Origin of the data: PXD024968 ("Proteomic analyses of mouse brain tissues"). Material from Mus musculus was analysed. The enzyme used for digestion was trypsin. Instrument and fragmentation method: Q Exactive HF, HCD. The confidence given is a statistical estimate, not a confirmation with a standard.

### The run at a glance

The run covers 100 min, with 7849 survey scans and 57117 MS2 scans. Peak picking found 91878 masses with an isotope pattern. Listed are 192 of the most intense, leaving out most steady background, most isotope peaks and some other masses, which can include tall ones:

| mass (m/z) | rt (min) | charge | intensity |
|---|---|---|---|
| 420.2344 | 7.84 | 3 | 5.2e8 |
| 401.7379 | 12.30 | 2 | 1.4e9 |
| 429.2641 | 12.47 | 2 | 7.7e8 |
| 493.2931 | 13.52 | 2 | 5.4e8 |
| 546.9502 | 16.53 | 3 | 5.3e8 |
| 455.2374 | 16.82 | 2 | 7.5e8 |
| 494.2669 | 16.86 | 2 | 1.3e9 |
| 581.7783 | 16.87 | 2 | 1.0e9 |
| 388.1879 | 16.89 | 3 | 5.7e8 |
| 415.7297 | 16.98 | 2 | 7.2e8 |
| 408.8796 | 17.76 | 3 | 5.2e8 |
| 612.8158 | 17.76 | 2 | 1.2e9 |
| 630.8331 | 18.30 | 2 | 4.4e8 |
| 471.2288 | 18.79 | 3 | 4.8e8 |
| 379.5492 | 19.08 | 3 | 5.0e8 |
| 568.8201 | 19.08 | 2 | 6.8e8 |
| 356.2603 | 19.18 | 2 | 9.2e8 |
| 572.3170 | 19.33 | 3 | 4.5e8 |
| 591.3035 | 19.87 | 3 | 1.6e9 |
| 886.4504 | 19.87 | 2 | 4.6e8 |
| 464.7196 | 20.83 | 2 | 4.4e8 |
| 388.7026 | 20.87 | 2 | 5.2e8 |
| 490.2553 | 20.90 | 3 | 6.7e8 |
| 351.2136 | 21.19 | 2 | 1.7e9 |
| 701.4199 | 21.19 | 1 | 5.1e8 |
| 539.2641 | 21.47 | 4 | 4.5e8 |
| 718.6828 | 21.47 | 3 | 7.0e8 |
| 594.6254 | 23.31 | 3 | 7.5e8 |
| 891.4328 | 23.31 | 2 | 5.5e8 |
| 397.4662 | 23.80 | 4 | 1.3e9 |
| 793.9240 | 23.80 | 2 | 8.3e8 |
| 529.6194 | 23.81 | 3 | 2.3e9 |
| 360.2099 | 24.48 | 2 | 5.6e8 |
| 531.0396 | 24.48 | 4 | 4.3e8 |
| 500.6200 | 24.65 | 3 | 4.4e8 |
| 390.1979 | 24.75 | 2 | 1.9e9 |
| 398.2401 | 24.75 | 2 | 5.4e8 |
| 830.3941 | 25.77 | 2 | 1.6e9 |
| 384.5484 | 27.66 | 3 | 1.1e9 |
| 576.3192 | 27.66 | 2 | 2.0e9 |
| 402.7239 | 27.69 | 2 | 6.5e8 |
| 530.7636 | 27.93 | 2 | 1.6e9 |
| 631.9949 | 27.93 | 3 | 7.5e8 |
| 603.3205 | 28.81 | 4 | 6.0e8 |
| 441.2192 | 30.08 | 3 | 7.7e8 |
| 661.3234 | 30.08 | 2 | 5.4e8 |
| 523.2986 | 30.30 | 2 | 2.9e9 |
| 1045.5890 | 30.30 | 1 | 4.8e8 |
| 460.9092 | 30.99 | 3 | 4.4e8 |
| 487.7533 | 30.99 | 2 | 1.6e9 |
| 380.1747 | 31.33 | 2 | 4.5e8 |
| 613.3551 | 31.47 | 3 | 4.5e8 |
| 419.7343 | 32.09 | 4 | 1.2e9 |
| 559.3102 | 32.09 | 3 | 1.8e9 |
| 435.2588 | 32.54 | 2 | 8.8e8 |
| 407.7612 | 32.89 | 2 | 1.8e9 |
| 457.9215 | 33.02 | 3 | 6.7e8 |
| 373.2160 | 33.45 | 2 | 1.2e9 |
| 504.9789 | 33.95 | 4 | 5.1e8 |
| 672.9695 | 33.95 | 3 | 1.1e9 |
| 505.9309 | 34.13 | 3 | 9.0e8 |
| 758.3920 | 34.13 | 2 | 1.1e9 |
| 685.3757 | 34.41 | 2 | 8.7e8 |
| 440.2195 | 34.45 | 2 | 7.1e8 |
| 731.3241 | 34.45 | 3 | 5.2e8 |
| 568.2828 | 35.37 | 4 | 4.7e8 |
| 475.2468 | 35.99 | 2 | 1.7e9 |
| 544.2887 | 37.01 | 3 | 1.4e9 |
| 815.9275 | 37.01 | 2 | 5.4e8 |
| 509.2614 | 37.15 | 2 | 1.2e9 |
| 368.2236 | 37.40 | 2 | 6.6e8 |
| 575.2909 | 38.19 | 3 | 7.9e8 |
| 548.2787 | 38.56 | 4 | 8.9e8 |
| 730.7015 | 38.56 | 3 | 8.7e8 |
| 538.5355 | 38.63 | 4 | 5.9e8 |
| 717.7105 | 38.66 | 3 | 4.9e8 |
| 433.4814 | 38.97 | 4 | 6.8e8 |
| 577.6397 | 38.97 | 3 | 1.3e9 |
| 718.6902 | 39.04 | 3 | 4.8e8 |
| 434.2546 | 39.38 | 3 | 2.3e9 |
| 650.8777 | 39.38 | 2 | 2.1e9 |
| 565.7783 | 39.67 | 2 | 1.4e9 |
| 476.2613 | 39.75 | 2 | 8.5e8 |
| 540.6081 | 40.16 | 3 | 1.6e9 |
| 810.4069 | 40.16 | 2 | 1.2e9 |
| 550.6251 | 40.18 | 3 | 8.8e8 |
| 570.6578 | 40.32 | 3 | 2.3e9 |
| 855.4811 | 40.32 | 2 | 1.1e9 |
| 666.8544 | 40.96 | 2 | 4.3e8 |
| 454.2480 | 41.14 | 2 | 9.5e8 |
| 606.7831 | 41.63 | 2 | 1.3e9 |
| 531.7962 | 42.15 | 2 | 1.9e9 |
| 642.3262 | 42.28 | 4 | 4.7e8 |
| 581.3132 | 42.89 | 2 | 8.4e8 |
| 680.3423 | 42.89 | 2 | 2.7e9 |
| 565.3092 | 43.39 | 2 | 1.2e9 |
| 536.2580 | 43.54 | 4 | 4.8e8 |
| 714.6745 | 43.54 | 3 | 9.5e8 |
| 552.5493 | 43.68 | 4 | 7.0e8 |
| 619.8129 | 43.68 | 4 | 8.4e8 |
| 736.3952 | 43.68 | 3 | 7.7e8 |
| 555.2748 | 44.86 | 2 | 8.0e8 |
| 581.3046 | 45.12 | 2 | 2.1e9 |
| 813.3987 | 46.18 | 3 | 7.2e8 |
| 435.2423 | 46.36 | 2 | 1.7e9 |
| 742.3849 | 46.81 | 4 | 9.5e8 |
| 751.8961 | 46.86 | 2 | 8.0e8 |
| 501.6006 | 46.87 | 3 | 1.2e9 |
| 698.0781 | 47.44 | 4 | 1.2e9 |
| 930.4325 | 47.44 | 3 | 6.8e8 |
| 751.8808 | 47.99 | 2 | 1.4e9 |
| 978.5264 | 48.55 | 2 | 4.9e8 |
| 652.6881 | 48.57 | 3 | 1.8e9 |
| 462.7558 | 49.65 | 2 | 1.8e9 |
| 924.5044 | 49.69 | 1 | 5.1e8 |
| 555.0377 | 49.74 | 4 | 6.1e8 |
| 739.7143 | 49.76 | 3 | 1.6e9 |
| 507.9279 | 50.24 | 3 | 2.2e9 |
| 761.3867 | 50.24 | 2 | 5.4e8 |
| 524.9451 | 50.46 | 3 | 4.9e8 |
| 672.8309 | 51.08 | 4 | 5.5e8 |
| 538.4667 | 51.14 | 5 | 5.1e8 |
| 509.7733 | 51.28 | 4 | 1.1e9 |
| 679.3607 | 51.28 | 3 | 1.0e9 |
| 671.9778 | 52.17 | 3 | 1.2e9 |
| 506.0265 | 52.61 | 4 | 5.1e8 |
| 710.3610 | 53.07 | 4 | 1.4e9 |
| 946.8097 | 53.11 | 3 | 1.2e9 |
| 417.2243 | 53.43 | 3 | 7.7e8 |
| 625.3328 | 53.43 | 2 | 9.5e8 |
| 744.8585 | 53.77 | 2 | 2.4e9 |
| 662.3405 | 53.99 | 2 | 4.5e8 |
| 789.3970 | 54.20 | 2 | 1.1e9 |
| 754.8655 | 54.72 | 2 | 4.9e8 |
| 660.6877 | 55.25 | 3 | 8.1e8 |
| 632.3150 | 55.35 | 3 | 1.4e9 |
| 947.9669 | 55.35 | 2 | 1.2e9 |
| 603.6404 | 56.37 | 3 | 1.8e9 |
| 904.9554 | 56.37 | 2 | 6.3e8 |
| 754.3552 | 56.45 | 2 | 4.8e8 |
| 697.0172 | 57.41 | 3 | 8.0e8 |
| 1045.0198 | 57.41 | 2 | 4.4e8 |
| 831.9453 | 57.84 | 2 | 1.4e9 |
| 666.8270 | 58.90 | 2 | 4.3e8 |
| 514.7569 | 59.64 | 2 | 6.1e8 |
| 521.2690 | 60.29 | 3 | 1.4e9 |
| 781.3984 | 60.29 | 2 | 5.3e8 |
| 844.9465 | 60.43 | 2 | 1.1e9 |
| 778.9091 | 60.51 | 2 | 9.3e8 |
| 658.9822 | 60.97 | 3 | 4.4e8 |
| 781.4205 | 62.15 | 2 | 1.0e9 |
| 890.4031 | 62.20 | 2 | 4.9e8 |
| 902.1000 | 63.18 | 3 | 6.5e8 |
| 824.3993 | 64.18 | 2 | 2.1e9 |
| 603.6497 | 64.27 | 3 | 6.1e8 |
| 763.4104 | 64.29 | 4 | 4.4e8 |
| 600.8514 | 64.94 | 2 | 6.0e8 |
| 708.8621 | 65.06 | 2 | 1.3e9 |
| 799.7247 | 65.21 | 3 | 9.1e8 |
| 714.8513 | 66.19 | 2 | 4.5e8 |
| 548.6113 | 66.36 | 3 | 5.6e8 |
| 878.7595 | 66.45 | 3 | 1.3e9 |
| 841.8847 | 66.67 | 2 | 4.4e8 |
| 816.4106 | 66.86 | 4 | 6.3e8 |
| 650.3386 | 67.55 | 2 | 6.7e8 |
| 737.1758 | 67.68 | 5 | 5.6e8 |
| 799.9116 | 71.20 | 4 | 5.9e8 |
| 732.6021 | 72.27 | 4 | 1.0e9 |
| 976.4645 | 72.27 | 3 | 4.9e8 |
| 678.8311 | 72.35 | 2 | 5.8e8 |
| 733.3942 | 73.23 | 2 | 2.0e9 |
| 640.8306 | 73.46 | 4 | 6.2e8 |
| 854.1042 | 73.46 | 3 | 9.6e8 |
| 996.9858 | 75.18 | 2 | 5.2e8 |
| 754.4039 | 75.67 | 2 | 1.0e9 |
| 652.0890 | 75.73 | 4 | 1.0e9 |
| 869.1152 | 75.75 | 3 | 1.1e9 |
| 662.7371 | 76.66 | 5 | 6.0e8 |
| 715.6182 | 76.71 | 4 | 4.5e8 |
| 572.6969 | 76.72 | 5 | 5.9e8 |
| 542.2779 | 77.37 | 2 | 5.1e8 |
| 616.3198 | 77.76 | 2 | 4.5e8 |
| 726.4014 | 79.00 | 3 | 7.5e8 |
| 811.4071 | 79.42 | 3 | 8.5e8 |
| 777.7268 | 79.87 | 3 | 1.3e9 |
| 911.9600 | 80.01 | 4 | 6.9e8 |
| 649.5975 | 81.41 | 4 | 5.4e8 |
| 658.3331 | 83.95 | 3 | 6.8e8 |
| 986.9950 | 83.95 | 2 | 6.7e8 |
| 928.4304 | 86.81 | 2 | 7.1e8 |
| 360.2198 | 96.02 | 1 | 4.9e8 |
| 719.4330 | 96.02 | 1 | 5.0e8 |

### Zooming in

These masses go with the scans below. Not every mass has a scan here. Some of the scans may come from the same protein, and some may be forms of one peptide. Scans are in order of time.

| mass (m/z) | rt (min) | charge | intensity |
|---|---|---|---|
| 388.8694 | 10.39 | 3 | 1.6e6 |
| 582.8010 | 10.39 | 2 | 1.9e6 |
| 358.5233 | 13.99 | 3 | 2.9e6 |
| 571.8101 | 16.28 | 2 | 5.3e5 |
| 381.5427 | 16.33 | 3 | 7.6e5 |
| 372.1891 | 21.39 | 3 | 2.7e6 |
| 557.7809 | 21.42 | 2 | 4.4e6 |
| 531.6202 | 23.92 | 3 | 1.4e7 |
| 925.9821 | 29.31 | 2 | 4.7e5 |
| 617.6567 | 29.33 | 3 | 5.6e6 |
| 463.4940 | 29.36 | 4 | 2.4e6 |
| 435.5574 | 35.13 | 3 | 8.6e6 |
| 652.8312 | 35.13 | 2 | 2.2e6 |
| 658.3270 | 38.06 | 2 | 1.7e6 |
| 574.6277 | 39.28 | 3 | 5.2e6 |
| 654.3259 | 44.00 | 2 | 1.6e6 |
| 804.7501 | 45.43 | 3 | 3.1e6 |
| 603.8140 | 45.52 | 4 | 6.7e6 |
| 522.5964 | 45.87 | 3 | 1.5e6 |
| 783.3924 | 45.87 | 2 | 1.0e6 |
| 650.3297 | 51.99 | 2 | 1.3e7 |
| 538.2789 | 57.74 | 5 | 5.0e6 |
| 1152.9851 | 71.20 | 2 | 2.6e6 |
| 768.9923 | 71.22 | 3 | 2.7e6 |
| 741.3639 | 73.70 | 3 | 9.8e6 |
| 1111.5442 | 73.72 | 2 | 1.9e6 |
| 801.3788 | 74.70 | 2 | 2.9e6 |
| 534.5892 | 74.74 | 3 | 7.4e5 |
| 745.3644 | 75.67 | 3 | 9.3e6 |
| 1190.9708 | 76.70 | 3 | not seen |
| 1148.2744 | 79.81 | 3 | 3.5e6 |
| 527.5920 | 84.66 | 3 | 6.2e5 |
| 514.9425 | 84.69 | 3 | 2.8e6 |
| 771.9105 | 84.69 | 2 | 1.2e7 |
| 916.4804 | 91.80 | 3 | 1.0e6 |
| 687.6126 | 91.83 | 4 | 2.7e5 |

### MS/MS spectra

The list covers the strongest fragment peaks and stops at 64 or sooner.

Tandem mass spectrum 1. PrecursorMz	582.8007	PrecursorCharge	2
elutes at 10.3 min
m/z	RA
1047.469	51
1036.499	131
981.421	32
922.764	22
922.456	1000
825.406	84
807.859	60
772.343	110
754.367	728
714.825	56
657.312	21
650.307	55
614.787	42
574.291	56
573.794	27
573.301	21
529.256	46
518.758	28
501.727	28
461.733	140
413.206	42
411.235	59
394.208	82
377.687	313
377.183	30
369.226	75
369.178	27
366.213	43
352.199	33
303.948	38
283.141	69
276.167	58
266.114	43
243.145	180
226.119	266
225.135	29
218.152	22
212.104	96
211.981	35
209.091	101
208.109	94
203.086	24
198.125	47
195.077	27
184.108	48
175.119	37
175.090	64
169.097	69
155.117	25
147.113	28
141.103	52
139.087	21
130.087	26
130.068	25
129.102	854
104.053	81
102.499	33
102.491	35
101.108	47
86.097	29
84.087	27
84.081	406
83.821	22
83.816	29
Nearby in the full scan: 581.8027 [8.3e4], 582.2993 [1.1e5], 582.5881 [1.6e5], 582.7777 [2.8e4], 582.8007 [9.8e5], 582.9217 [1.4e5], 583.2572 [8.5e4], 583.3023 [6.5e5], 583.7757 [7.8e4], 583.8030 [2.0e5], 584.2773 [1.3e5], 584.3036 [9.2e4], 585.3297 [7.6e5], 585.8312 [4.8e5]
Match: KNPAPQC(cam)PPR - almost certain
Source protein: Ryanodine receptor 1 (Ryr1, E9PZQ0)
Identified fragments:
84.08 immonium K-NH3
101.11 a1
141.10 internal PA-CO
169.10 internal PA
175.12 y1
184.11 internal NP-CO
212.10 internal NP
225.14 b2-H2O
226.12 b2-NH3
243.15 b2
283.14 internal NPA
352.20 y3-NH3
369.18 y6-NH3++
369.23 y3
377.69 y6++
394.21 b4-NH3
411.24 b4
413.21 y7++
461.73 y8++
518.76 y9++
529.26 y4
573.79 precursor-H2O++
574.29 precursor-NH3++
657.31 y5
754.37 y6
825.41 y7
922.46 y8
1036.50 y9

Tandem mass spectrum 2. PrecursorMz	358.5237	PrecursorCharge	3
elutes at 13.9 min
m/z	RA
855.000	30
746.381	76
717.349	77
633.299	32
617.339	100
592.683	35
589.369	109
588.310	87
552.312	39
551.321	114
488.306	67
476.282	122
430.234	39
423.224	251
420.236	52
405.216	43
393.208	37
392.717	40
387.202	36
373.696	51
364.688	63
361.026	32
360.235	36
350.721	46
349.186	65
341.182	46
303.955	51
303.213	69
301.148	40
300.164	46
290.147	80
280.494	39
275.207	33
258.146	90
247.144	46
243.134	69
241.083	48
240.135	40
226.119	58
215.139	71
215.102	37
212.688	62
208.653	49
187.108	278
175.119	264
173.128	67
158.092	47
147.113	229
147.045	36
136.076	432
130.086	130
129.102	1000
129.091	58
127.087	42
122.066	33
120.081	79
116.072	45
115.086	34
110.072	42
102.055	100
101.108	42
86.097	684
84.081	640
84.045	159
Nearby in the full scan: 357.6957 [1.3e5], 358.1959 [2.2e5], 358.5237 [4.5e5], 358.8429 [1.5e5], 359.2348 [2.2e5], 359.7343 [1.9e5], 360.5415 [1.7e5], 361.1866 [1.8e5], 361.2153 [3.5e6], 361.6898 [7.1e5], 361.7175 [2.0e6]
Match: DVIEEQGKR - almost certain
Source protein: Ryanodine receptor 1 (Ryr1, E9PZQ0)
Identified fragments:
84.05 immonium E-H2O
84.08 immonium K-NH3
86.10 immonium L/I
101.11 immonium K
102.06 immonium E
158.09 y1-NH3
175.12 y1
187.11 a2
215.10 b2
300.16 y5-H2O++
303.21 y2
360.24 y3
364.69 y6-H2O++
373.70 y6++
430.23 y7++
617.34 y5
746.38 y6

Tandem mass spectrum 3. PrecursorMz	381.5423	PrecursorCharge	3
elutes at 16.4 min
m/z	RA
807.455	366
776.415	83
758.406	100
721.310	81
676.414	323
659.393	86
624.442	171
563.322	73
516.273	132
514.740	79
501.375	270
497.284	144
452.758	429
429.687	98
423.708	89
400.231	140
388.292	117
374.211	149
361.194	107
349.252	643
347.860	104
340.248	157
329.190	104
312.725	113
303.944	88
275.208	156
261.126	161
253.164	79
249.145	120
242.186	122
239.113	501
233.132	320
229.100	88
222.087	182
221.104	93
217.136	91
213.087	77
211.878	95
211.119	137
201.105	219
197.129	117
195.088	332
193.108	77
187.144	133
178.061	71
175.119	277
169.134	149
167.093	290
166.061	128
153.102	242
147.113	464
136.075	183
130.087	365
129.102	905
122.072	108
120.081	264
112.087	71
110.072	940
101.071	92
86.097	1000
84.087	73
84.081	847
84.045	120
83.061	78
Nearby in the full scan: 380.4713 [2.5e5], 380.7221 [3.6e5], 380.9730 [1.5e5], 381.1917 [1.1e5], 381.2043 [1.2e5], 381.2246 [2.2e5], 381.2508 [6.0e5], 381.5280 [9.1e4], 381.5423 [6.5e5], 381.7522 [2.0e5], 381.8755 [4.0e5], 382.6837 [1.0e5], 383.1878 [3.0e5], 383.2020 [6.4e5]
Match: THPMLRPYK - almost certain
Source protein: Ryanodine receptor 1 (Ryr1, E9PZQ0)
Identified fragments:
84.08 immonium K-NH3
86.10 immonium L/I
110.07 immonium H
112.09 immonium R-NH3
129.10 y1-H2O
130.09 y1-NH3
136.08 immonium Y
147.11 y1
211.12 a2
221.10 b2-H2O
239.11 b2
347.86 y8+++
452.76 y7++
659.39 y5-NH3
676.41 y5
758.41 internal PMLRPY
807.46 y6

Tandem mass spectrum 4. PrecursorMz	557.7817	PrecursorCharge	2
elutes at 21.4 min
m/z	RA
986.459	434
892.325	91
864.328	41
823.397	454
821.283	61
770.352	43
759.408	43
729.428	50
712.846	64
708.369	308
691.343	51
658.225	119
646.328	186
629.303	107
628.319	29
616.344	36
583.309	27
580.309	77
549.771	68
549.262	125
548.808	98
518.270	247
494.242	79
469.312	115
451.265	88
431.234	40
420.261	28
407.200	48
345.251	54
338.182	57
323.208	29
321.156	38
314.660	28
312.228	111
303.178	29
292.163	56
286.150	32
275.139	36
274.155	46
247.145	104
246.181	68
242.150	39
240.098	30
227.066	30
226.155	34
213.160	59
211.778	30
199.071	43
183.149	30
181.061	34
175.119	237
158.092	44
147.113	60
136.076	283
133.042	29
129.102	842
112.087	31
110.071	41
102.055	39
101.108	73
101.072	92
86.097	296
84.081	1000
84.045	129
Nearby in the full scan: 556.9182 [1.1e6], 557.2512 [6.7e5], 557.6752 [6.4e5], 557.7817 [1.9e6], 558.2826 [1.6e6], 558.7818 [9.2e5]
Match: KYDQELYR - almost certain
Source protein: Ryanodine receptor 1 (Ryr1, E9PZQ0)
Identified fragments:
84.05 immonium E-H2O
84.08 immonium K-NH3
86.10 immonium L/I
101.07 immonium Q
101.11 a1
102.06 immonium E
112.09 immonium R-NH3
136.08 immonium Y
158.09 y1-NH3
175.12 y1
274.16 b2-H2O
275.14 b2-NH3
292.16 b2
321.16 y2-NH3
338.18 y2
451.27 y3
549.26 precursor-NH3++
580.31 y4
691.34 y5-NH3
708.37 y5
823.40 y6
986.46 y7
Further peaks fit a co-eluting peptide: EDC(cam)DRYALQSQQR/3 at m/z 556.92, with y2 303.18, y3 431.23, y4 518.27, y5 646.33, y6 759.41

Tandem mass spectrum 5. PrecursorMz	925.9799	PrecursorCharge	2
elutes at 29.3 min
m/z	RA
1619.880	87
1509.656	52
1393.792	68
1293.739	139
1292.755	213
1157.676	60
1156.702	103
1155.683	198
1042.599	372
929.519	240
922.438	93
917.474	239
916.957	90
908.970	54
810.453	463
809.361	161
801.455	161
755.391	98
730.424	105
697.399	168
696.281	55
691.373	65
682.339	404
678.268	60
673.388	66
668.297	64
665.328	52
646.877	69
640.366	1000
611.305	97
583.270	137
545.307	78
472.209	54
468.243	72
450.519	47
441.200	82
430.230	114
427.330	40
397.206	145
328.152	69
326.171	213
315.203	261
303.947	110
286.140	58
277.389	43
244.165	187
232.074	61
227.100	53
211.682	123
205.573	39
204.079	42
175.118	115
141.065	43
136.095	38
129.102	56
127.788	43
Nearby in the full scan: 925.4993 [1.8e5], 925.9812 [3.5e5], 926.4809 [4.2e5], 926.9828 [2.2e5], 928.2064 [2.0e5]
Match: C(cam)APETHLIQAGKGEALR - almost certain
Source protein: Ryanodine receptor 1 (Ryr1, E9PZQ0)
Identified fragments:
175.12 y1
204.08 a2
232.07 b2
328.15 internal PET
545.31 y5
646.88 y12++
673.39 y6
678.27 b6-H2O
682.34 b13++
691.37 internal PETHLI
696.28 b6
697.40 y13++
730.42 y7
801.46 y8
809.36 b7
810.45 y15++
917.47 precursor-NH3++
922.44 b8
929.52 y9
1042.60 y10
1155.68 y11
1292.76 y12
1393.79 y13
1619.88 y15

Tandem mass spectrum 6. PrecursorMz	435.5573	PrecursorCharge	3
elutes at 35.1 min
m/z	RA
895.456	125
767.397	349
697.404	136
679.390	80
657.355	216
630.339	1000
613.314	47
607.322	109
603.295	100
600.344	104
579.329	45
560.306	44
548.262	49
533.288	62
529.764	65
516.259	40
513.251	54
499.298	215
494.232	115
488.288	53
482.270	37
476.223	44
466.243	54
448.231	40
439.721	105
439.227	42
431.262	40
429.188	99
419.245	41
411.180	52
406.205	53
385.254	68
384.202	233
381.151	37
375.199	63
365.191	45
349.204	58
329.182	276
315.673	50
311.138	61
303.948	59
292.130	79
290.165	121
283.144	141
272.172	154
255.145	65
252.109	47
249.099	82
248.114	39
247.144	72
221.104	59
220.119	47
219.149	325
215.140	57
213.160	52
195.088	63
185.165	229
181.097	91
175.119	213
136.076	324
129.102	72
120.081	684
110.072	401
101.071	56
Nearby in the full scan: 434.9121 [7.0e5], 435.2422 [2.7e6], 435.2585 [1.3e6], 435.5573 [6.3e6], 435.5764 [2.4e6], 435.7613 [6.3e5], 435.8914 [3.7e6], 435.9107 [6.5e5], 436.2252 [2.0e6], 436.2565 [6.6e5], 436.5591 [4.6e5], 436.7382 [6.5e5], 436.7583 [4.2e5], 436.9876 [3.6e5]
Match: VFYQHPNLMR - almost certain
Source protein: Ryanodine receptor 1 (Ryr1, E9PZQ0) (or a close relative)
Identified fragments:
101.07 immonium Q
110.07 immonium H
120.08 immonium F
136.08 immonium Y
175.12 y1
219.15 a2
247.14 b2
283.14 internal FY-CO
292.13 internal YQ
311.14 internal FY
315.67 y5++
384.20 y6++
419.25 y3
429.19 internal YQH
439.72 y7-NH3++
448.23 y7++
516.26 y4-NH3
529.76 y8++
533.29 y4
603.30 y9++
613.31 y5-NH3
630.34 y5
767.40 y6
895.46 y7
Further peaks fit a co-eluting peptide: LEGHGLPTNLPR/3 at m/z 435.24, with y2 272.17, y3 385.25, b5 494.23, y4 499.30, y5 600.34, b6 607.32, y6 697.40

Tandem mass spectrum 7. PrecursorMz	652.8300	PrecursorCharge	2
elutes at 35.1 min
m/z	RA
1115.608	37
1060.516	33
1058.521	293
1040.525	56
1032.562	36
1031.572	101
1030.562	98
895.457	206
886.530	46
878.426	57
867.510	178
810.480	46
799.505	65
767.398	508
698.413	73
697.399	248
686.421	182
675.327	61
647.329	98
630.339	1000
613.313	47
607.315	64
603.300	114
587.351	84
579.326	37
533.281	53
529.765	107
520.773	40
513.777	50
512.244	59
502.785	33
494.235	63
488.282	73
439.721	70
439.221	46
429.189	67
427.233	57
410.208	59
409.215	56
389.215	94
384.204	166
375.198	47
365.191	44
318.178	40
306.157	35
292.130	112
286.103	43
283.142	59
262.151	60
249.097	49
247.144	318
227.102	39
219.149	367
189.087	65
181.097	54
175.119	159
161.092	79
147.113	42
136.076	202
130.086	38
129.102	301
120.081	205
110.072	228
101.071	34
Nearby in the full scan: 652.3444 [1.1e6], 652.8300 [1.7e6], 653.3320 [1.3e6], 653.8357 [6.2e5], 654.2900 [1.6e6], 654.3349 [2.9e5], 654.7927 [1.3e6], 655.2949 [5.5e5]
Same neutral mass as scan 6, in a different charge state and at about the same time. The peaks in common include that scan's y1, y4, y5, y6, y6++, y7, y8++ and y9++.
Match: VFYQHPNLMR - almost certain
Source protein: Ryanodine receptor 1 (Ryr1, E9PZQ0) (or a close relative)
Identified fragments:
101.07 immonium Q
110.07 immonium H
120.08 immonium F
136.08 immonium Y
175.12 y1
219.15 a2
247.14 b2
292.13 internal YQ
306.16 y2
384.20 y6++
410.21 b3
429.19 internal YQH
439.72 y7-NH3++
529.77 y8++
533.28 y4
603.30 y9++
613.31 y5-NH3
630.34 y5
647.33 a5
675.33 b5
767.40 y6
878.43 y7-NH3
895.46 y7
1058.52 y8
Further peaks fit a co-eluting peptide: TSDNSIVVVAGNK/2 at m/z 652.34, with y1 147.11, b2 189.09, y3 318.18, y4 389.22, y5 488.28, y6 587.35, y7 686.42, y8 799.51, y9 886.53, y11 1115.61

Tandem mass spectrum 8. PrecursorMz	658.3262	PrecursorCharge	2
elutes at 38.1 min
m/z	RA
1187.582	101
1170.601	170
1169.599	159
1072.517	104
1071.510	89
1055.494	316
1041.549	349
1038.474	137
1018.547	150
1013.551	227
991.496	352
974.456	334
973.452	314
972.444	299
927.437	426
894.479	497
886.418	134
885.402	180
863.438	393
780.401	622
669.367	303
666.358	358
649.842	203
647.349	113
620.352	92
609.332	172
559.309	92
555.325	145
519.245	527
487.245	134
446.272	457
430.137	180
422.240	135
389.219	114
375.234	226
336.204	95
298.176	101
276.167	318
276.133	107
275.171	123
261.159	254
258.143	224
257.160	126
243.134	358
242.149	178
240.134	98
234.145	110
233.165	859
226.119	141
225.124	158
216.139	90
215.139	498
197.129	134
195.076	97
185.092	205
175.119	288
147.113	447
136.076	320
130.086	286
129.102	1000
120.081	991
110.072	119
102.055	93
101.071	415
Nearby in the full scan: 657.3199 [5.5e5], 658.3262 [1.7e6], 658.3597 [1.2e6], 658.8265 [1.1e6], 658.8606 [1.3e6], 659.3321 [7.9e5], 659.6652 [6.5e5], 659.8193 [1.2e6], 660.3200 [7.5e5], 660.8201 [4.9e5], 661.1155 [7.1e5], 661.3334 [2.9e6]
Match: FLQM(ox)NGYAVTR - almost certain
Source protein: Ryanodine receptor 1 (Ryr1, E9PZQ0)
Identified fragments:
101.07 immonium Q
120.08 immonium F
136.08 immonium Y
175.12 y1
233.17 a2
261.16 b2
276.17 y2
375.23 y3
389.22 b3
446.27 y4
519.25 y9-H2O++
609.33 y5
666.36 y6
780.40 y7
863.44 y8-CH4SO
927.44 y8
991.50 y9-CH4SO
1038.47 y9-NH3
1055.49 y9

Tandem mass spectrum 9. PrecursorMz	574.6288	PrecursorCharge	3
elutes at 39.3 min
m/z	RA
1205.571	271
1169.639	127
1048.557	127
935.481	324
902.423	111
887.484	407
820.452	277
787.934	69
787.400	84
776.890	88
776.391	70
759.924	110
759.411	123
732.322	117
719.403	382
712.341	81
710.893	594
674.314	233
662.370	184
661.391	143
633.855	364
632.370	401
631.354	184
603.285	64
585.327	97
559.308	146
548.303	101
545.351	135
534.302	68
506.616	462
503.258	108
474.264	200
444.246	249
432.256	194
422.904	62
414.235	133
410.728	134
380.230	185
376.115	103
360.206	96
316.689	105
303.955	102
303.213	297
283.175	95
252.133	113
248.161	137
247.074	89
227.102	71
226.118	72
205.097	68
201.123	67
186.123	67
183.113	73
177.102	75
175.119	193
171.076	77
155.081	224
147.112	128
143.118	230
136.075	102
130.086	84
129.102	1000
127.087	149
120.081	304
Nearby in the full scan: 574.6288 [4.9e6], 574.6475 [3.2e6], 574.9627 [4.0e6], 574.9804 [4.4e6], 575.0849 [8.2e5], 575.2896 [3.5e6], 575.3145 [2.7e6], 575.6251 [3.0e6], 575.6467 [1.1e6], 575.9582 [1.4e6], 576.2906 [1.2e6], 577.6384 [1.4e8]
Match: GLKDMELDTSSIEKR - almost certain
Source protein: Ryanodine receptor 1 (Ryr1, E9PZQ0)
Identified fragments:
143.12 a2
175.12 y1
303.21 y2
316.69 y5++
360.21 y6++
376.12 internal DME
410.73 y7++
414.24 b4
432.26 y3
632.37 y5
674.31 b6
712.34 y12++
719.40 y6
759.41 a7
776.39 y13++
776.89 y13++ M+1
787.40 b7
820.45 y7
902.42 b8
935.48 y8
1048.56 y9

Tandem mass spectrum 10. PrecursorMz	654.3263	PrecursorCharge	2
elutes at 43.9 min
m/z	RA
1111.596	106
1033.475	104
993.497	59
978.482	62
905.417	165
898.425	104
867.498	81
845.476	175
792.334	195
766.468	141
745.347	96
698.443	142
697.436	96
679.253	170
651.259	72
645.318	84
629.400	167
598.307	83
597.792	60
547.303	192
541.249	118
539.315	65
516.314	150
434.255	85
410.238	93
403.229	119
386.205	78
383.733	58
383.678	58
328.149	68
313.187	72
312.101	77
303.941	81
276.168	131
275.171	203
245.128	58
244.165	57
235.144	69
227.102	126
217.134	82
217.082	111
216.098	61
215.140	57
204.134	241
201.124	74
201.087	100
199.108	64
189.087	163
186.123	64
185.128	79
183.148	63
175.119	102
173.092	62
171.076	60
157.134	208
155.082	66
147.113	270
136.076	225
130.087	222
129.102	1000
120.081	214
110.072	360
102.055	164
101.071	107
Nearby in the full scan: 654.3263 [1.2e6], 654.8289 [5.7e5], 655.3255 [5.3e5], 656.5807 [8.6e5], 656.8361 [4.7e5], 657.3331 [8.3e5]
Match: C(pyrocam)APETHLIQAGK - more likely than not
Source protein: Ryanodine receptor 1 (Ryr1, E9PZQ0), if the peptide is right
Identified fragments:
101.07 immonium Q
102.06 immonium E
110.07 immonium H
129.10 y1-H2O
130.09 y1-NH3
147.11 y1
186.12 y2-H2O
204.13 y2
275.17 y3
312.10 b3
313.19 internal IQA
328.15 internal PET
383.73 y7++
386.21 y4-NH3
403.23 y4
434.26 y8++
516.31 y5
547.30 y10++
629.40 y6
645.32 precursor-H2O++
651.26 a6
679.25 b6
792.33 b7
867.50 y8
905.42 b8
1033.48 b9

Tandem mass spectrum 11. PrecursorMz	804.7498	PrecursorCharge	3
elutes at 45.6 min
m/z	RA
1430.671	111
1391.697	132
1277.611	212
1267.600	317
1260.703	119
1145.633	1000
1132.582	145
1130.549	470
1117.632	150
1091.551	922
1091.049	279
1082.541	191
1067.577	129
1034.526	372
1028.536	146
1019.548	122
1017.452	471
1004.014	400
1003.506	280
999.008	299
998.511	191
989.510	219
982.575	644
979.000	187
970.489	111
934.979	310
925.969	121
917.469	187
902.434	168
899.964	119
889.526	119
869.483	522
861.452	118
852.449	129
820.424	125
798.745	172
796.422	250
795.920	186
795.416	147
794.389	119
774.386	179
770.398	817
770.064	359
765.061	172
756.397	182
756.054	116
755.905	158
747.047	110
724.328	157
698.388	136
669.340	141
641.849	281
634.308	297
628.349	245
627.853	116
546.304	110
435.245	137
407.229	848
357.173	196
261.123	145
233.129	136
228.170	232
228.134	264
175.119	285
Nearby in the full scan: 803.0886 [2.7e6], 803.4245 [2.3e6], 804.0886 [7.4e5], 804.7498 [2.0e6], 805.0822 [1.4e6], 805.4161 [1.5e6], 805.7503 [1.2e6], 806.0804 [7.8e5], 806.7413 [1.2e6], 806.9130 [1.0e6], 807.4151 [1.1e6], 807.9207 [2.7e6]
Match: RVQEVSAVLYHLDQTEHPYK - highly likely
Source protein: Ryanodine receptor 1 (Ryr1, E9PZQ0)
Identified fragments:
228.13 internal VQ
233.13 internal PY-CO
261.12 internal PY
407.23 y3
435.25 b8++
634.31 y10++
641.85 b11++
698.39 b12++
755.91 b13++
774.39 y6
798.75 precursor-H2O+++
852.45 b8-NH3
861.45 b15-H2O++
869.48 b8
902.43 y7
925.97 b16-H2O++
934.98 b16++
982.58 b9
1003.51 b17++
1004.01 b17++ M+1
1117.63 a10
1130.55 y9
1145.63 b10
1267.60 y10
1430.67 y11

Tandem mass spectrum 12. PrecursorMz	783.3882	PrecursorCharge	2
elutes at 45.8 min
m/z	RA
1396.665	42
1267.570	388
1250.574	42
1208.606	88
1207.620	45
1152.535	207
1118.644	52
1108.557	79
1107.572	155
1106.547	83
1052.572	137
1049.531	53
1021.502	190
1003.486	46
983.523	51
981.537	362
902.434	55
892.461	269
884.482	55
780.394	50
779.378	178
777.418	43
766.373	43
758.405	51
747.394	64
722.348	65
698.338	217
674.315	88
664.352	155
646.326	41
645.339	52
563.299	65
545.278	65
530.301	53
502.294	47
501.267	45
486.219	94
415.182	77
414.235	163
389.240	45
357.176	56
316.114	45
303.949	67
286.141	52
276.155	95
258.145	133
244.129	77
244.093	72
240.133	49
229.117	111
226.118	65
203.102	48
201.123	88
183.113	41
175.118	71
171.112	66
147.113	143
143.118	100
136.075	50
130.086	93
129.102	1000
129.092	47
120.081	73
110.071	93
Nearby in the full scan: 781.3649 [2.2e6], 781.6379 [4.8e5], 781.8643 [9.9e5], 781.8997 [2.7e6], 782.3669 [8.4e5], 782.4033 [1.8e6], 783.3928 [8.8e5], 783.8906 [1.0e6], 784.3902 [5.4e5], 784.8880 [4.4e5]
Relative to scan 9, the neutral mass is about 156.10 Da lighter. Recurring here: that scan's b4, b6 and b8. Shifted by that mass: that scan's y2 to 147.11 (y1 here), y3 to 276.16 (y2 here), y6 to 563.30 (y5 here), y7 to 664.35 (y6 here), y8 to 779.38 (y7 here).
Match: GLKDMELDTSSIEK - almost certain
Source protein: Ryanodine receptor 1 (Ryr1, E9PZQ0)
Identified fragments:
129.10 y1-H2O
130.09 y1-NH3
143.12 a2
147.11 y1
171.11 b2
183.11 internal SI-H2O
201.12 internal SI
229.12 internal LD
244.13 internal KD
258.15 y2-H2O
276.16 y2
389.24 y3
414.24 b4
545.28 b5
563.30 y5
646.33 a6
664.35 y6
674.32 b6
698.34 y12++
779.38 y7
892.46 y8
902.43 b8
1003.49 b9
1021.50 y9
1152.54 y10
1267.57 y11

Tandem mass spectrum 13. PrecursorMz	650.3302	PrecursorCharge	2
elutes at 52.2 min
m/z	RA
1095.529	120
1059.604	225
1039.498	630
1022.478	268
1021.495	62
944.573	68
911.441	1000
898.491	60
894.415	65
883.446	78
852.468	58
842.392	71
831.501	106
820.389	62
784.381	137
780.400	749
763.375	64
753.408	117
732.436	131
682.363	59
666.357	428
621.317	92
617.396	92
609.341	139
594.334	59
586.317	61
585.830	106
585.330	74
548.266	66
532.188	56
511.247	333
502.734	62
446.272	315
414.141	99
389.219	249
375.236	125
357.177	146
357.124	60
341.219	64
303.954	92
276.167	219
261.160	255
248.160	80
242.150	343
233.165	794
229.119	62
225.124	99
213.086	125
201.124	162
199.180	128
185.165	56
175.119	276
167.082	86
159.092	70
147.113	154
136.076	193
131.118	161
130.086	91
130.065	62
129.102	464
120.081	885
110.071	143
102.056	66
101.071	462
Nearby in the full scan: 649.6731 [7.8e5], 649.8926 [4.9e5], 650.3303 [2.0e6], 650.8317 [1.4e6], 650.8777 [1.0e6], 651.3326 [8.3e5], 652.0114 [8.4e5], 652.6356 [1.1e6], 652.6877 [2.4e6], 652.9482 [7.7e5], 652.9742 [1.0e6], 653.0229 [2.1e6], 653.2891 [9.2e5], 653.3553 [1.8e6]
Compared with scan 8, this peptide measures about 15.99 Da lighter. The peaks in common include scan 8's b3, y1, y2, y3, y4, y5, y6 and y7. Moved by the same mass: scan 8's y8 to 911.44, y9 to 1039.50.
Match: FLQMNGYAVTR - almost certain
Source protein: Ryanodine receptor 1 (Ryr1, E9PZQ0)
Identified fragments:
101.07 immonium Q
120.08 immonium F
136.08 immonium Y
175.12 y1
201.12 internal VT
233.17 a2
242.15 internal LQ
261.16 b2
276.17 y2
375.24 y3
389.22 b3
446.27 y4
511.25 y9-H2O++
609.34 y5
666.36 y6
763.38 y7-NH3
780.40 y7
894.42 y8-NH3
911.44 y8
1021.50 y9-H2O
1022.48 y9-NH3
1039.50 y9

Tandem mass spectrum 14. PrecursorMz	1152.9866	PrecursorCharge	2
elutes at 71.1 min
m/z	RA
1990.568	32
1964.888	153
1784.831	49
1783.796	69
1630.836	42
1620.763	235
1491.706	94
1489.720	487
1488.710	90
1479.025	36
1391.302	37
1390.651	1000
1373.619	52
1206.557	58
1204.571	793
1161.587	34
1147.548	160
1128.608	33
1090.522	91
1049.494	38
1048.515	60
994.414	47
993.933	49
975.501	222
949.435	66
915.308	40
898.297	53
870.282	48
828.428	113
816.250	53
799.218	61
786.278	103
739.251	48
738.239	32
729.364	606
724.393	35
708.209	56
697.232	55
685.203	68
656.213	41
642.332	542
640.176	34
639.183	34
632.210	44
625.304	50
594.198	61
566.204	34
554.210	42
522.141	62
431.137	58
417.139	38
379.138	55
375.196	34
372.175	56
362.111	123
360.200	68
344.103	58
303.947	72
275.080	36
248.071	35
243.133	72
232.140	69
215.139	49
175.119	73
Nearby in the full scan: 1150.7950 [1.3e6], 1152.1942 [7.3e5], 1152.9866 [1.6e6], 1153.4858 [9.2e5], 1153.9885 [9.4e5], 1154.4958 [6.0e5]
Match: C(cam)SNC(cam)YMVWGGDFVSPGQQGR - almost certain
Source protein: Ryanodine receptor 1 (Ryr1, E9PZQ0)
Identified fragments:
175.12 y1
232.14 y2
248.07 b2
275.08 internal NC(cam)
344.10 b3-H2O
360.20 y3
362.11 b3
522.14 b4
554.21 internal C(cam)YMV
625.30 y6-NH3
642.33 y6
685.20 b5
729.36 y7
799.22 b6-NH3
816.25 b6
828.43 y8
898.30 b7-NH3
915.31 b7
975.50 y9
1090.52 y10
1147.55 y11
1204.57 y12
1373.62 y13-NH3
1390.65 y13
1489.72 y14
1620.76 y15
1783.80 y16

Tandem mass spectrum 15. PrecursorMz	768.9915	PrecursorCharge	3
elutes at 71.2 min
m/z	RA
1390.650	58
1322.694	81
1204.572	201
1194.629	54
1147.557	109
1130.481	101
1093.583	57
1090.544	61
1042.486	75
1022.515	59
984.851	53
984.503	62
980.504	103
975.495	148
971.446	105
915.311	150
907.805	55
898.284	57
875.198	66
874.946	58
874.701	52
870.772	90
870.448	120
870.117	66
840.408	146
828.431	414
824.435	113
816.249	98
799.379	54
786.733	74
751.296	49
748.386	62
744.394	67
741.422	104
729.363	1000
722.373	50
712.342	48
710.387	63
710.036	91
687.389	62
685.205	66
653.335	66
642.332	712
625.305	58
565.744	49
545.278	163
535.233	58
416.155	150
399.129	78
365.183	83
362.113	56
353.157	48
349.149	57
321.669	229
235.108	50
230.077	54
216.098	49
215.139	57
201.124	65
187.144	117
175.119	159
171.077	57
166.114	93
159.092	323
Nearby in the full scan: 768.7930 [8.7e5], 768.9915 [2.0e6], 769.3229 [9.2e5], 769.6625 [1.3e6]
Same neutral mass as scan 14, at another charge and at about the same time. The peaks in common include scan 14's y1, y6, y7, y8, y9, y11, y12 and y13.
Match: C(cam)SNC(cam)YMVWGGDFVSPGQQGR - almost certain
Source protein: Ryanodine receptor 1 (Ryr1, E9PZQ0)
Identified fragments:
159.09 immonium W
175.12 y1
230.08 internal GGD
321.67 y6++
362.11 b3
365.18 y7++
416.16 internal WGGD
545.28 y5
625.31 y6-NH3
642.33 y6
685.21 b5
712.34 y7-NH3
729.36 y7
816.25 b6
828.43 y8
898.28 b7-NH3
915.31 b7
975.50 y9
1147.56 y11
1204.57 y12
1390.65 y13

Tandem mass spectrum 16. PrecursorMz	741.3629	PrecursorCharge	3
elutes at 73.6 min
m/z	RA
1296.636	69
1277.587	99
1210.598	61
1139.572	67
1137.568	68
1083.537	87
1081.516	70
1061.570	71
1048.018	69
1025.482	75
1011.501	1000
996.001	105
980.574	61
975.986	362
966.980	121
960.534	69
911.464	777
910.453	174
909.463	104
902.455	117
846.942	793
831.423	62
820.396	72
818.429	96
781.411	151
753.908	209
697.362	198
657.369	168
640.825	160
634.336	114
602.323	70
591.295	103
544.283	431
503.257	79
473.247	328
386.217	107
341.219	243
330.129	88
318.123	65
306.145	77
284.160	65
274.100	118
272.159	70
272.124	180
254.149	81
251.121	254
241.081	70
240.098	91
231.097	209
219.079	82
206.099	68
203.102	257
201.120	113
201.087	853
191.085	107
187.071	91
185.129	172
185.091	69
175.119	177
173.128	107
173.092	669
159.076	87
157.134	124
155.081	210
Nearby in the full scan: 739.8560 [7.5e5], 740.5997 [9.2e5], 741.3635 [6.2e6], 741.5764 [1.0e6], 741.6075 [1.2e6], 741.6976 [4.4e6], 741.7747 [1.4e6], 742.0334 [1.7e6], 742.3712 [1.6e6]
Match: AEAEEGELLVRDEFSVLC(cam)R - almost certain
Source protein: Ryanodine receptor 1 (Ryr1, E9PZQ0)
Identified fragments:
159.08 internal EG-CO
173.09 a2
175.12 y1
187.07 internal EG
201.09 b2
272.12 b3
318.12 y2-NH3
330.13 internal EAE
591.30 y9++
634.34 y5
640.83 y10++
697.36 y11++
753.91 y12++
781.41 y6
818.43 y13++
846.94 y14++
902.46 y15-H2O++
910.45 y7
911.46 y15++
966.98 y16-H2O++
975.99 y16++
1011.50 y17++
1025.48 y8

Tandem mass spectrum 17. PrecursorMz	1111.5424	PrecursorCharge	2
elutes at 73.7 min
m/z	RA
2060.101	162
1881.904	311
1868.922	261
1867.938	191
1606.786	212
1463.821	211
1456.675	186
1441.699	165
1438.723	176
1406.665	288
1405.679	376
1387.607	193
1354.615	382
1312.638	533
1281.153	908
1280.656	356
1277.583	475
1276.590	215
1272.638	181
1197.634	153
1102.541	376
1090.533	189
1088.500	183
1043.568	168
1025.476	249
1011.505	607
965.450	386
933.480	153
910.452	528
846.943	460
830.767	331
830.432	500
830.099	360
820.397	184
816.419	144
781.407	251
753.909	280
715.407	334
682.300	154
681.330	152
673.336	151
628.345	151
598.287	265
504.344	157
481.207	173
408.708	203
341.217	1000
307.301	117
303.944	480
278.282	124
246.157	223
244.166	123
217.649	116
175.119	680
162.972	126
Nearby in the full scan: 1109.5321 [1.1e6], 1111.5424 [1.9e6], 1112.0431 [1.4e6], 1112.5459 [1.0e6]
Same neutral mass as scan 16, at another charge and at about the same time. Recurring here: scan 16's y1, y6, y7, y8, y12++, y14++ and y17++.
Match: AEAEEGELLVRDEFSVLC(cam)R - highly likely
Source protein: Ryanodine receptor 1 (Ryr1, E9PZQ0)
Identified fragments:
175.12 y1
753.91 y12++
781.41 y6
846.94 y14++
910.45 y7
1011.51 y17++
1025.48 y8
1102.54 precursor-H2O++
1197.63 b11
1280.66 y10
1312.64 b12
1441.70 b13

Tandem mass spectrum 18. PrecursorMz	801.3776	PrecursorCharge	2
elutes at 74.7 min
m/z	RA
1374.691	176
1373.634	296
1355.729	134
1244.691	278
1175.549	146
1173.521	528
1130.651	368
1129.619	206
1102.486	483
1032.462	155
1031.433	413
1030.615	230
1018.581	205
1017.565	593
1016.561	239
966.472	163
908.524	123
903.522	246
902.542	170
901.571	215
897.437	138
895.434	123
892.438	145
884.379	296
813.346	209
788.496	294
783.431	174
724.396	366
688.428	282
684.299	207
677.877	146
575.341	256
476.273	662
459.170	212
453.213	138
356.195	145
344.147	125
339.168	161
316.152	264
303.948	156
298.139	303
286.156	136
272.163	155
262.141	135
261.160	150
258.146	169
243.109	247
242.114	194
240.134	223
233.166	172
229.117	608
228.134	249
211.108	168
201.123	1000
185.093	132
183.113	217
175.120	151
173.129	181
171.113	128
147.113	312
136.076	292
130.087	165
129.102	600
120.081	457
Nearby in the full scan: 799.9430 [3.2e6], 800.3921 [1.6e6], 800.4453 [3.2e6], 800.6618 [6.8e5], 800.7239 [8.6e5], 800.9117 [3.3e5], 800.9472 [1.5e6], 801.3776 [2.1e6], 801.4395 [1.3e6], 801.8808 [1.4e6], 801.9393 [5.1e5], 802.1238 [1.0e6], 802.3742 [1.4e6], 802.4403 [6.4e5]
Match: VESLAAFAEC(cam)YVDK - almost certain
Source protein: Ryanodine receptor 1 (Ryr1, E9PZQ0)
Identified fragments:
120.08 immonium F
129.10 y1-H2O
130.09 y1-NH3
136.08 immonium Y
147.11 y1
201.12 a2
211.11 b2-H2O
229.12 b2
262.14 y2
298.14 b3-H2O
316.15 b3
684.30 y5
813.35 y6
884.38 y7
1031.43 y8
1102.49 y9
1173.52 y10
1373.63 y12
Further peaks fit a co-eluting peptide: LNQNLNDVLVSLEK/2 at m/z 799.94, with b2 228.13, b3 356.20, y4 476.27, y5 575.34, y9 1016.56

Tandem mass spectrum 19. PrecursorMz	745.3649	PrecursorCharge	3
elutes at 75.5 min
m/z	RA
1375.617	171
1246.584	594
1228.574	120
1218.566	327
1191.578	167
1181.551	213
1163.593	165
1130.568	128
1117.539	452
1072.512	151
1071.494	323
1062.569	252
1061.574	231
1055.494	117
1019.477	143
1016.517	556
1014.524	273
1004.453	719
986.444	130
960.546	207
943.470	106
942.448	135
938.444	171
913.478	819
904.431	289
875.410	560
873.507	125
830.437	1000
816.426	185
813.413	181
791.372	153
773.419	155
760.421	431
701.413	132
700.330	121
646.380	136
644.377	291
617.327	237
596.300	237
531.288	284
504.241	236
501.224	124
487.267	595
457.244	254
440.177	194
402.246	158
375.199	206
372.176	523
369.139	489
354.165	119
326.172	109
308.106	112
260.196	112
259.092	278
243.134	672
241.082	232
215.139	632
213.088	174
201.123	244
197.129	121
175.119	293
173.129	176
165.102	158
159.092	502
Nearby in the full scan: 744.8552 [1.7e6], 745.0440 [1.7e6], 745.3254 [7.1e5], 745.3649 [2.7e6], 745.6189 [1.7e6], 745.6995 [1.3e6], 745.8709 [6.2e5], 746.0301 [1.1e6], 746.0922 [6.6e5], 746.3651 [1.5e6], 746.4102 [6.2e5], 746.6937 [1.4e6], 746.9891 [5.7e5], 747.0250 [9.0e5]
Match: KEEAGGAGLEEFWGELEVQR - almost certain
Source protein: Ryanodine receptor 1 (Ryr1, E9PZQ0)
Identified fragments:
159.09 immonium W
175.12 y1
402.25 y3
531.29 y4
644.38 y5
700.33 b8
773.42 y6
813.41 b9
830.44 y7
942.45 b10
1016.52 y8
1071.49 b11
1163.59 y9
1218.57 b12
Further peaks fit a co-eluting peptide: IEELEEEIEAER/2 at m/z 744.86, with b2 243.13, b3 372.18, y3 375.20, y4 504.24, y5 617.33, y7 875.41, y8 1004.45, y9 1117.54, y10 1246.58, y11 1375.62

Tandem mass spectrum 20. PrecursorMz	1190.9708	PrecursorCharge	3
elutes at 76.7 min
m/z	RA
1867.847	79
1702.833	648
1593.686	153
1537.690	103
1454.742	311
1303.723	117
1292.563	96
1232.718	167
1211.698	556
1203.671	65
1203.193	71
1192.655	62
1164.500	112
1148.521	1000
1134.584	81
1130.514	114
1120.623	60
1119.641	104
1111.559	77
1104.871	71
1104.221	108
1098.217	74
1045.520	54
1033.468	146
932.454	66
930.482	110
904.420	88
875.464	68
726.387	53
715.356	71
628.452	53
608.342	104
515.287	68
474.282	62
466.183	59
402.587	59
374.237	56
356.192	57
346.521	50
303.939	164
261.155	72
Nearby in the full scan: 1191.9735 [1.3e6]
Match: KATVDAEGNFDPRPVETLNVIIPEKLDSFINK via the M+1 peak - about even
Source protein: Ryanodine receptor 1 (Ryr1, E9PZQ0), if the peptide is right
Identified fragments:
261.16 y2
374.24 y3
515.29 b5
608.34 y5
715.36 b7
1130.51 b11-H2O
1148.52 b11
1203.19 y21-NH3++
1211.70 y21++
1303.72 y11

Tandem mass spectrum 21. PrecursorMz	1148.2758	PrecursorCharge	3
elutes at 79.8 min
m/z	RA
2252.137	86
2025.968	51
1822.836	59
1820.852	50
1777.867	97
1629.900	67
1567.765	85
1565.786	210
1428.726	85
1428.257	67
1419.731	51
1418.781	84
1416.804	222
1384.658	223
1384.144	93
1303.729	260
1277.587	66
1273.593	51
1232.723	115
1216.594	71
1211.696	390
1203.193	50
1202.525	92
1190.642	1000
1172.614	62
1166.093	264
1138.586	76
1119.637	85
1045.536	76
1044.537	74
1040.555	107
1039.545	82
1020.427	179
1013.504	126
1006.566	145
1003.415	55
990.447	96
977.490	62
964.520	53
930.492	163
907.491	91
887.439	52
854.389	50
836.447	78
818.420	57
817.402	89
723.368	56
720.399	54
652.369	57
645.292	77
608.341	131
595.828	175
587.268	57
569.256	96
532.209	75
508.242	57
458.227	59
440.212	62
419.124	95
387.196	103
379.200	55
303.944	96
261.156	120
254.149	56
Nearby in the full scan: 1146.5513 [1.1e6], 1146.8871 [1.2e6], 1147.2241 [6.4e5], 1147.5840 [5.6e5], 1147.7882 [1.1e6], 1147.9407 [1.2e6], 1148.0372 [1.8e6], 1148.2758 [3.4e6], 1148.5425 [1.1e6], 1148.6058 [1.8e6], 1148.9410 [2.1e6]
Match: ATVDAEGNFDPRPVETLNVIIPEKLDSFINK via the M+1 peak - highly likely
Source protein: Ryanodine receptor 1 (Ryr1, E9PZQ0)
Identified fragments:
254.15 b3-H2O
261.16 y2
440.21 b5-H2O
458.23 b5
569.26 b6-H2O
587.27 b6
595.83 y10++
608.34 y5
652.37 y11++
723.37 y6
836.45 y7
1003.42 b10-NH3
1013.50 b19++
1020.43 b10
1166.09 b22-H2O++
1172.61 y10-H2O
1190.64 y10
1203.19 y21-NH3++
1211.70 y21++
1273.59 b12
1303.73 y11
1416.80 y12
1419.73 y25-NH3++
1428.26 y25++
1629.90 y14
2025.97 b19
2252.14 b21

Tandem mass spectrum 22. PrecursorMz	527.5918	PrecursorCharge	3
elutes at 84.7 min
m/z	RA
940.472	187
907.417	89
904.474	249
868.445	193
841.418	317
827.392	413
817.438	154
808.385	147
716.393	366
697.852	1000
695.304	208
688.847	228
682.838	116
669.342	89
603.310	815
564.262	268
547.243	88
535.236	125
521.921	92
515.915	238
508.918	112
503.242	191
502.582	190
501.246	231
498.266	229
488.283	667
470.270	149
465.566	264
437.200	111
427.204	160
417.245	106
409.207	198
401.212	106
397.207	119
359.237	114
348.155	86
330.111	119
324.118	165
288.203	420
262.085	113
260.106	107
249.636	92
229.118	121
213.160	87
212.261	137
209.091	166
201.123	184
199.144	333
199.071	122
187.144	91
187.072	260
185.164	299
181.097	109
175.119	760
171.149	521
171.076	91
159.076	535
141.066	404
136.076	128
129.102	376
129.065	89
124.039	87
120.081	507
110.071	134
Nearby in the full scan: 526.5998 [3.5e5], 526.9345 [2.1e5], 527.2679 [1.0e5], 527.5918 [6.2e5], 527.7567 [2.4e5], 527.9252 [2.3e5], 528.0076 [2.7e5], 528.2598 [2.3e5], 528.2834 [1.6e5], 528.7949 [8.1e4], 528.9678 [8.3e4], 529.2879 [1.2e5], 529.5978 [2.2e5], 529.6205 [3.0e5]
Match: GEGGSGLLAAIEEAIR, carrying a calcium ion in place of two protons (+37.947 Da) at an undetermined site - about even
Source protein: Ryanodine receptor 1 (Ryr1, E9PZQ0), if the peptide is right
Identified fragments:
159.08 a2
175.12 y1
187.07 b2
288.20 y2
359.24 y3
470.27 y4-H2O
488.28 y4
521.92 precursor-NH3+++
669.34 y13++
688.85 y14-H2O++
697.85 y14++

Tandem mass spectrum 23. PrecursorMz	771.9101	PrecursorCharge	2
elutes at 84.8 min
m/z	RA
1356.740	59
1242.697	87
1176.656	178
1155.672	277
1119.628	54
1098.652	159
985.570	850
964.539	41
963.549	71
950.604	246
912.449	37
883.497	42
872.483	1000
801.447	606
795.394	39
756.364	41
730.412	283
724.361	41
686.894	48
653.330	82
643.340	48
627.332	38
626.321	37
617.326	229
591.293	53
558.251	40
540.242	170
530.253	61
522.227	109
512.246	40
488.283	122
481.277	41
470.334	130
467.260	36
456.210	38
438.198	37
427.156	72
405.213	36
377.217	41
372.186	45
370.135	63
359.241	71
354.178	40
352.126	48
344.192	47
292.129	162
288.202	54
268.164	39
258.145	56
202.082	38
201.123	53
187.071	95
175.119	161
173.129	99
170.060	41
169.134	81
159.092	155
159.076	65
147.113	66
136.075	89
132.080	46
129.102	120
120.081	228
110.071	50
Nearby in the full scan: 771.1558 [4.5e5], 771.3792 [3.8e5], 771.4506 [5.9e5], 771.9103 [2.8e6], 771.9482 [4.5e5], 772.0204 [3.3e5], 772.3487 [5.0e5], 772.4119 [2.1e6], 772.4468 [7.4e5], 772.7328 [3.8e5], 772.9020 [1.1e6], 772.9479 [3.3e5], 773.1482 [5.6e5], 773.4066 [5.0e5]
Match: GEGGSGLLAAIEEAIR - almost certain
Source protein: Ryanodine receptor 1 (Ryr1, E9PZQ0)
Identified fragments:
159.08 a2
175.12 y1
187.07 b2
202.08 internal GGS
258.15 internal SGL
288.20 y2
359.24 y3
370.14 b5-H2O
427.16 b6-H2O
488.28 y4
530.25 a7
540.24 b7-H2O
558.25 b7
617.33 y5
653.33 b8-H2O
724.36 b9-H2O
730.41 y6
795.39 b10-H2O
801.45 y7
872.48 y8
985.57 y9
1098.65 y10
1155.67 y11
1242.70 y12
1356.74 y14
Further peaks fit a co-eluting peptide: LGPVGGVFNLAMVLR/2 at m/z 771.95, with b3 268.16, b6 481.28, y8 963.55, y10 1119.63, y11 1176.66

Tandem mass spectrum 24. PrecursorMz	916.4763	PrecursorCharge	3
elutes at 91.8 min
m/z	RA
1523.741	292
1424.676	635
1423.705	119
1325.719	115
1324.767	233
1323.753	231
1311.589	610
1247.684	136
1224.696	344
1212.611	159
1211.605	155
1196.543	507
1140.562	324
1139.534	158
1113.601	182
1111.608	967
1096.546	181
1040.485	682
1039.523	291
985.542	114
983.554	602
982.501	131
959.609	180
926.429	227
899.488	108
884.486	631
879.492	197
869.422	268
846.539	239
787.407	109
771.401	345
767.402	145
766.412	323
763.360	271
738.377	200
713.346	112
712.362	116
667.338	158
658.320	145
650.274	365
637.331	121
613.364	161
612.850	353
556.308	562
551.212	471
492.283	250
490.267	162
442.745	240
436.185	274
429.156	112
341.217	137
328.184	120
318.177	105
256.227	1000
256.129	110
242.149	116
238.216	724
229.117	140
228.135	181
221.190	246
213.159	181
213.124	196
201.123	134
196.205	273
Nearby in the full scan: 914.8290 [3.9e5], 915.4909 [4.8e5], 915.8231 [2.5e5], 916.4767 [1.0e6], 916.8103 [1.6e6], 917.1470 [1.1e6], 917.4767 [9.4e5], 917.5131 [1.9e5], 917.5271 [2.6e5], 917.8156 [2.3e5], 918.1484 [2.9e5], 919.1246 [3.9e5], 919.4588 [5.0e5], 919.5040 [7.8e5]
Match: ISHTDLVIGC(cam)LVDLATGLMTFTANGK - almost certain
Source protein: Ryanodine receptor 1 (Ryr1, E9PZQ0)
Identified fragments:
201.12 b2
318.18 y3
490.27 y5
637.33 y6
667.34 b6
712.36 b13++
738.38 y7
766.41 b7
869.42 y8
879.49 b8
982.50 y9
1039.52 y10
1096.55 b10
1140.56 y11
1211.61 y12
1212.61 y12 M+1
Further peaks fit a co-eluting peptide: IGRSEVELVQIVIDGVNYLVDC(cam)EK/3 at m/z 916.48, with y3 436.19, y4 551.21, y6 763.36, b7 771.40, b8 884.49, y7 926.43, b9 983.55, b10 1111.61, y9 1139.53, b11 1224.70, y11 1311.59, b12 1323.75, y12 1424.68, y13 1523.74

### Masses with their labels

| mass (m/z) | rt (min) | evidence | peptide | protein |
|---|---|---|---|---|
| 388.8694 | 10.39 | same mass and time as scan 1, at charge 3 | KNPAPQC(cam)PPR | Ryr1 |
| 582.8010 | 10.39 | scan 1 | KNPAPQC(cam)PPR | Ryr1 |
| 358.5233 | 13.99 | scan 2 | DVIEEQGKR | Ryr1 |
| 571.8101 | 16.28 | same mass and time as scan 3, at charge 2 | THPMLRPYK | Ryr1 |
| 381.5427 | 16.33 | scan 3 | THPMLRPYK | Ryr1 |
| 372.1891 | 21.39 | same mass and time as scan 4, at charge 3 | KYDQELYR | Ryr1 |
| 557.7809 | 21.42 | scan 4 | KYDQELYR | Ryr1 |
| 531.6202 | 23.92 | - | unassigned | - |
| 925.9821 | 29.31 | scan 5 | C(cam)APETHLIQAGKGEALR | Ryr1 |
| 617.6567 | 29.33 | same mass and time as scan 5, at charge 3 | C(cam)APETHLIQAGKGEALR | Ryr1 |
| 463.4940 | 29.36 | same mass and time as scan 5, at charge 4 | C(cam)APETHLIQAGKGEALR | Ryr1 |
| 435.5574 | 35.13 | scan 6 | VFYQHPNLMR | Ryr1 (or a close relative) |
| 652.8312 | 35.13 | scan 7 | VFYQHPNLMR | Ryr1 (or a close relative) |
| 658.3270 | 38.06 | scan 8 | FLQM(ox)NGYAVTR | Ryr1 |
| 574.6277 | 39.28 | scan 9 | GLKDMELDTSSIEKR | Ryr1 |
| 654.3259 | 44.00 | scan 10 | C(pyrocam)APETHLIQAGK (uncertain) | Ryr1, if the peptide is right |
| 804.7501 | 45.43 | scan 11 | RVQEVSAVLYHLDQTEHPYK | Ryr1 |
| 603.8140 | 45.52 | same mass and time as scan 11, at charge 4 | RVQEVSAVLYHLDQTEHPYK | Ryr1 |
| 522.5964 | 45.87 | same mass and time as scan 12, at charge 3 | GLKDMELDTSSIEK | Ryr1 |
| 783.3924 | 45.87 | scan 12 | GLKDMELDTSSIEK | Ryr1 |
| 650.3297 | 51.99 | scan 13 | FLQMNGYAVTR | Ryr1 |
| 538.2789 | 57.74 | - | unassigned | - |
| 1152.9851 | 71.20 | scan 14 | C(cam)SNC(cam)YMVWGGDFVSPGQQGR | Ryr1 |
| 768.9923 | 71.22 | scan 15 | C(cam)SNC(cam)YMVWGGDFVSPGQQGR | Ryr1 |
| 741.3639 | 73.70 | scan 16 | AEAEEGELLVRDEFSVLC(cam)R | Ryr1 |
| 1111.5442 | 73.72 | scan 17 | AEAEEGELLVRDEFSVLC(cam)R | Ryr1 |
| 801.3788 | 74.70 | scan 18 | VESLAAFAEC(cam)YVDK | Ryr1 |
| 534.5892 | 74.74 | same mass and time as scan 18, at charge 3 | VESLAAFAEC(cam)YVDK | Ryr1 |
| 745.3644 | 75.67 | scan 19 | KEEAGGAGLEEFWGELEVQR | Ryr1 |
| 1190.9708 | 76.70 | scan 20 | KATVDAEGNFDPRPVETLNVIIPEKLDSFINK via the M+1 peak (uncertain) | Ryr1, if the peptide is right |
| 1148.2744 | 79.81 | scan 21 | ATVDAEGNFDPRPVETLNVIIPEKLDSFINK via the M+1 peak | Ryr1 |
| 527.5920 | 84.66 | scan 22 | GEGGSGLLAAIEEAIR with a calcium ion in place of two protons (+37.947 Da) (unlocalised) (only a guess) | Ryr1, if the peptide is right |
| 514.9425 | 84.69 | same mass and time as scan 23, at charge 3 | GEGGSGLLAAIEEAIR | Ryr1 |
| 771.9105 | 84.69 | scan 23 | GEGGSGLLAAIEEAIR | Ryr1 |
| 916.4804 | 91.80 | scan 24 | ISHTDLVIGC(cam)LVDLATGLMTFTANGK | Ryr1 |
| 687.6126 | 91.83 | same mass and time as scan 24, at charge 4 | ISHTDLVIGC(cam)LVDLATGLMTFTANGK | Ryr1 |

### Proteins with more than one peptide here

- Scans 1, 2, 3, 4, 5, 6, 7, 8, 9, 11, 12, 13, 14, 15, 16, 17, 18, 19, 21, 23 and 24: 17 peptides of Ryanodine receptor 1 (Ryr1, E9PZQ0). These scans cover residues 1490-1535, 1586-1595, 1956-1969, 2191-2200, 2371-2386, 2437-2453, 2691-2698, 2728-2758, 2788-2796, 2930-2955, 3386-3404, 3596-3615, 3944-3952 and 4527-4546 of its 5035 residues. 1 of the peptides could also come from a close relative. Scans 10, 20 and 22 may belong here too.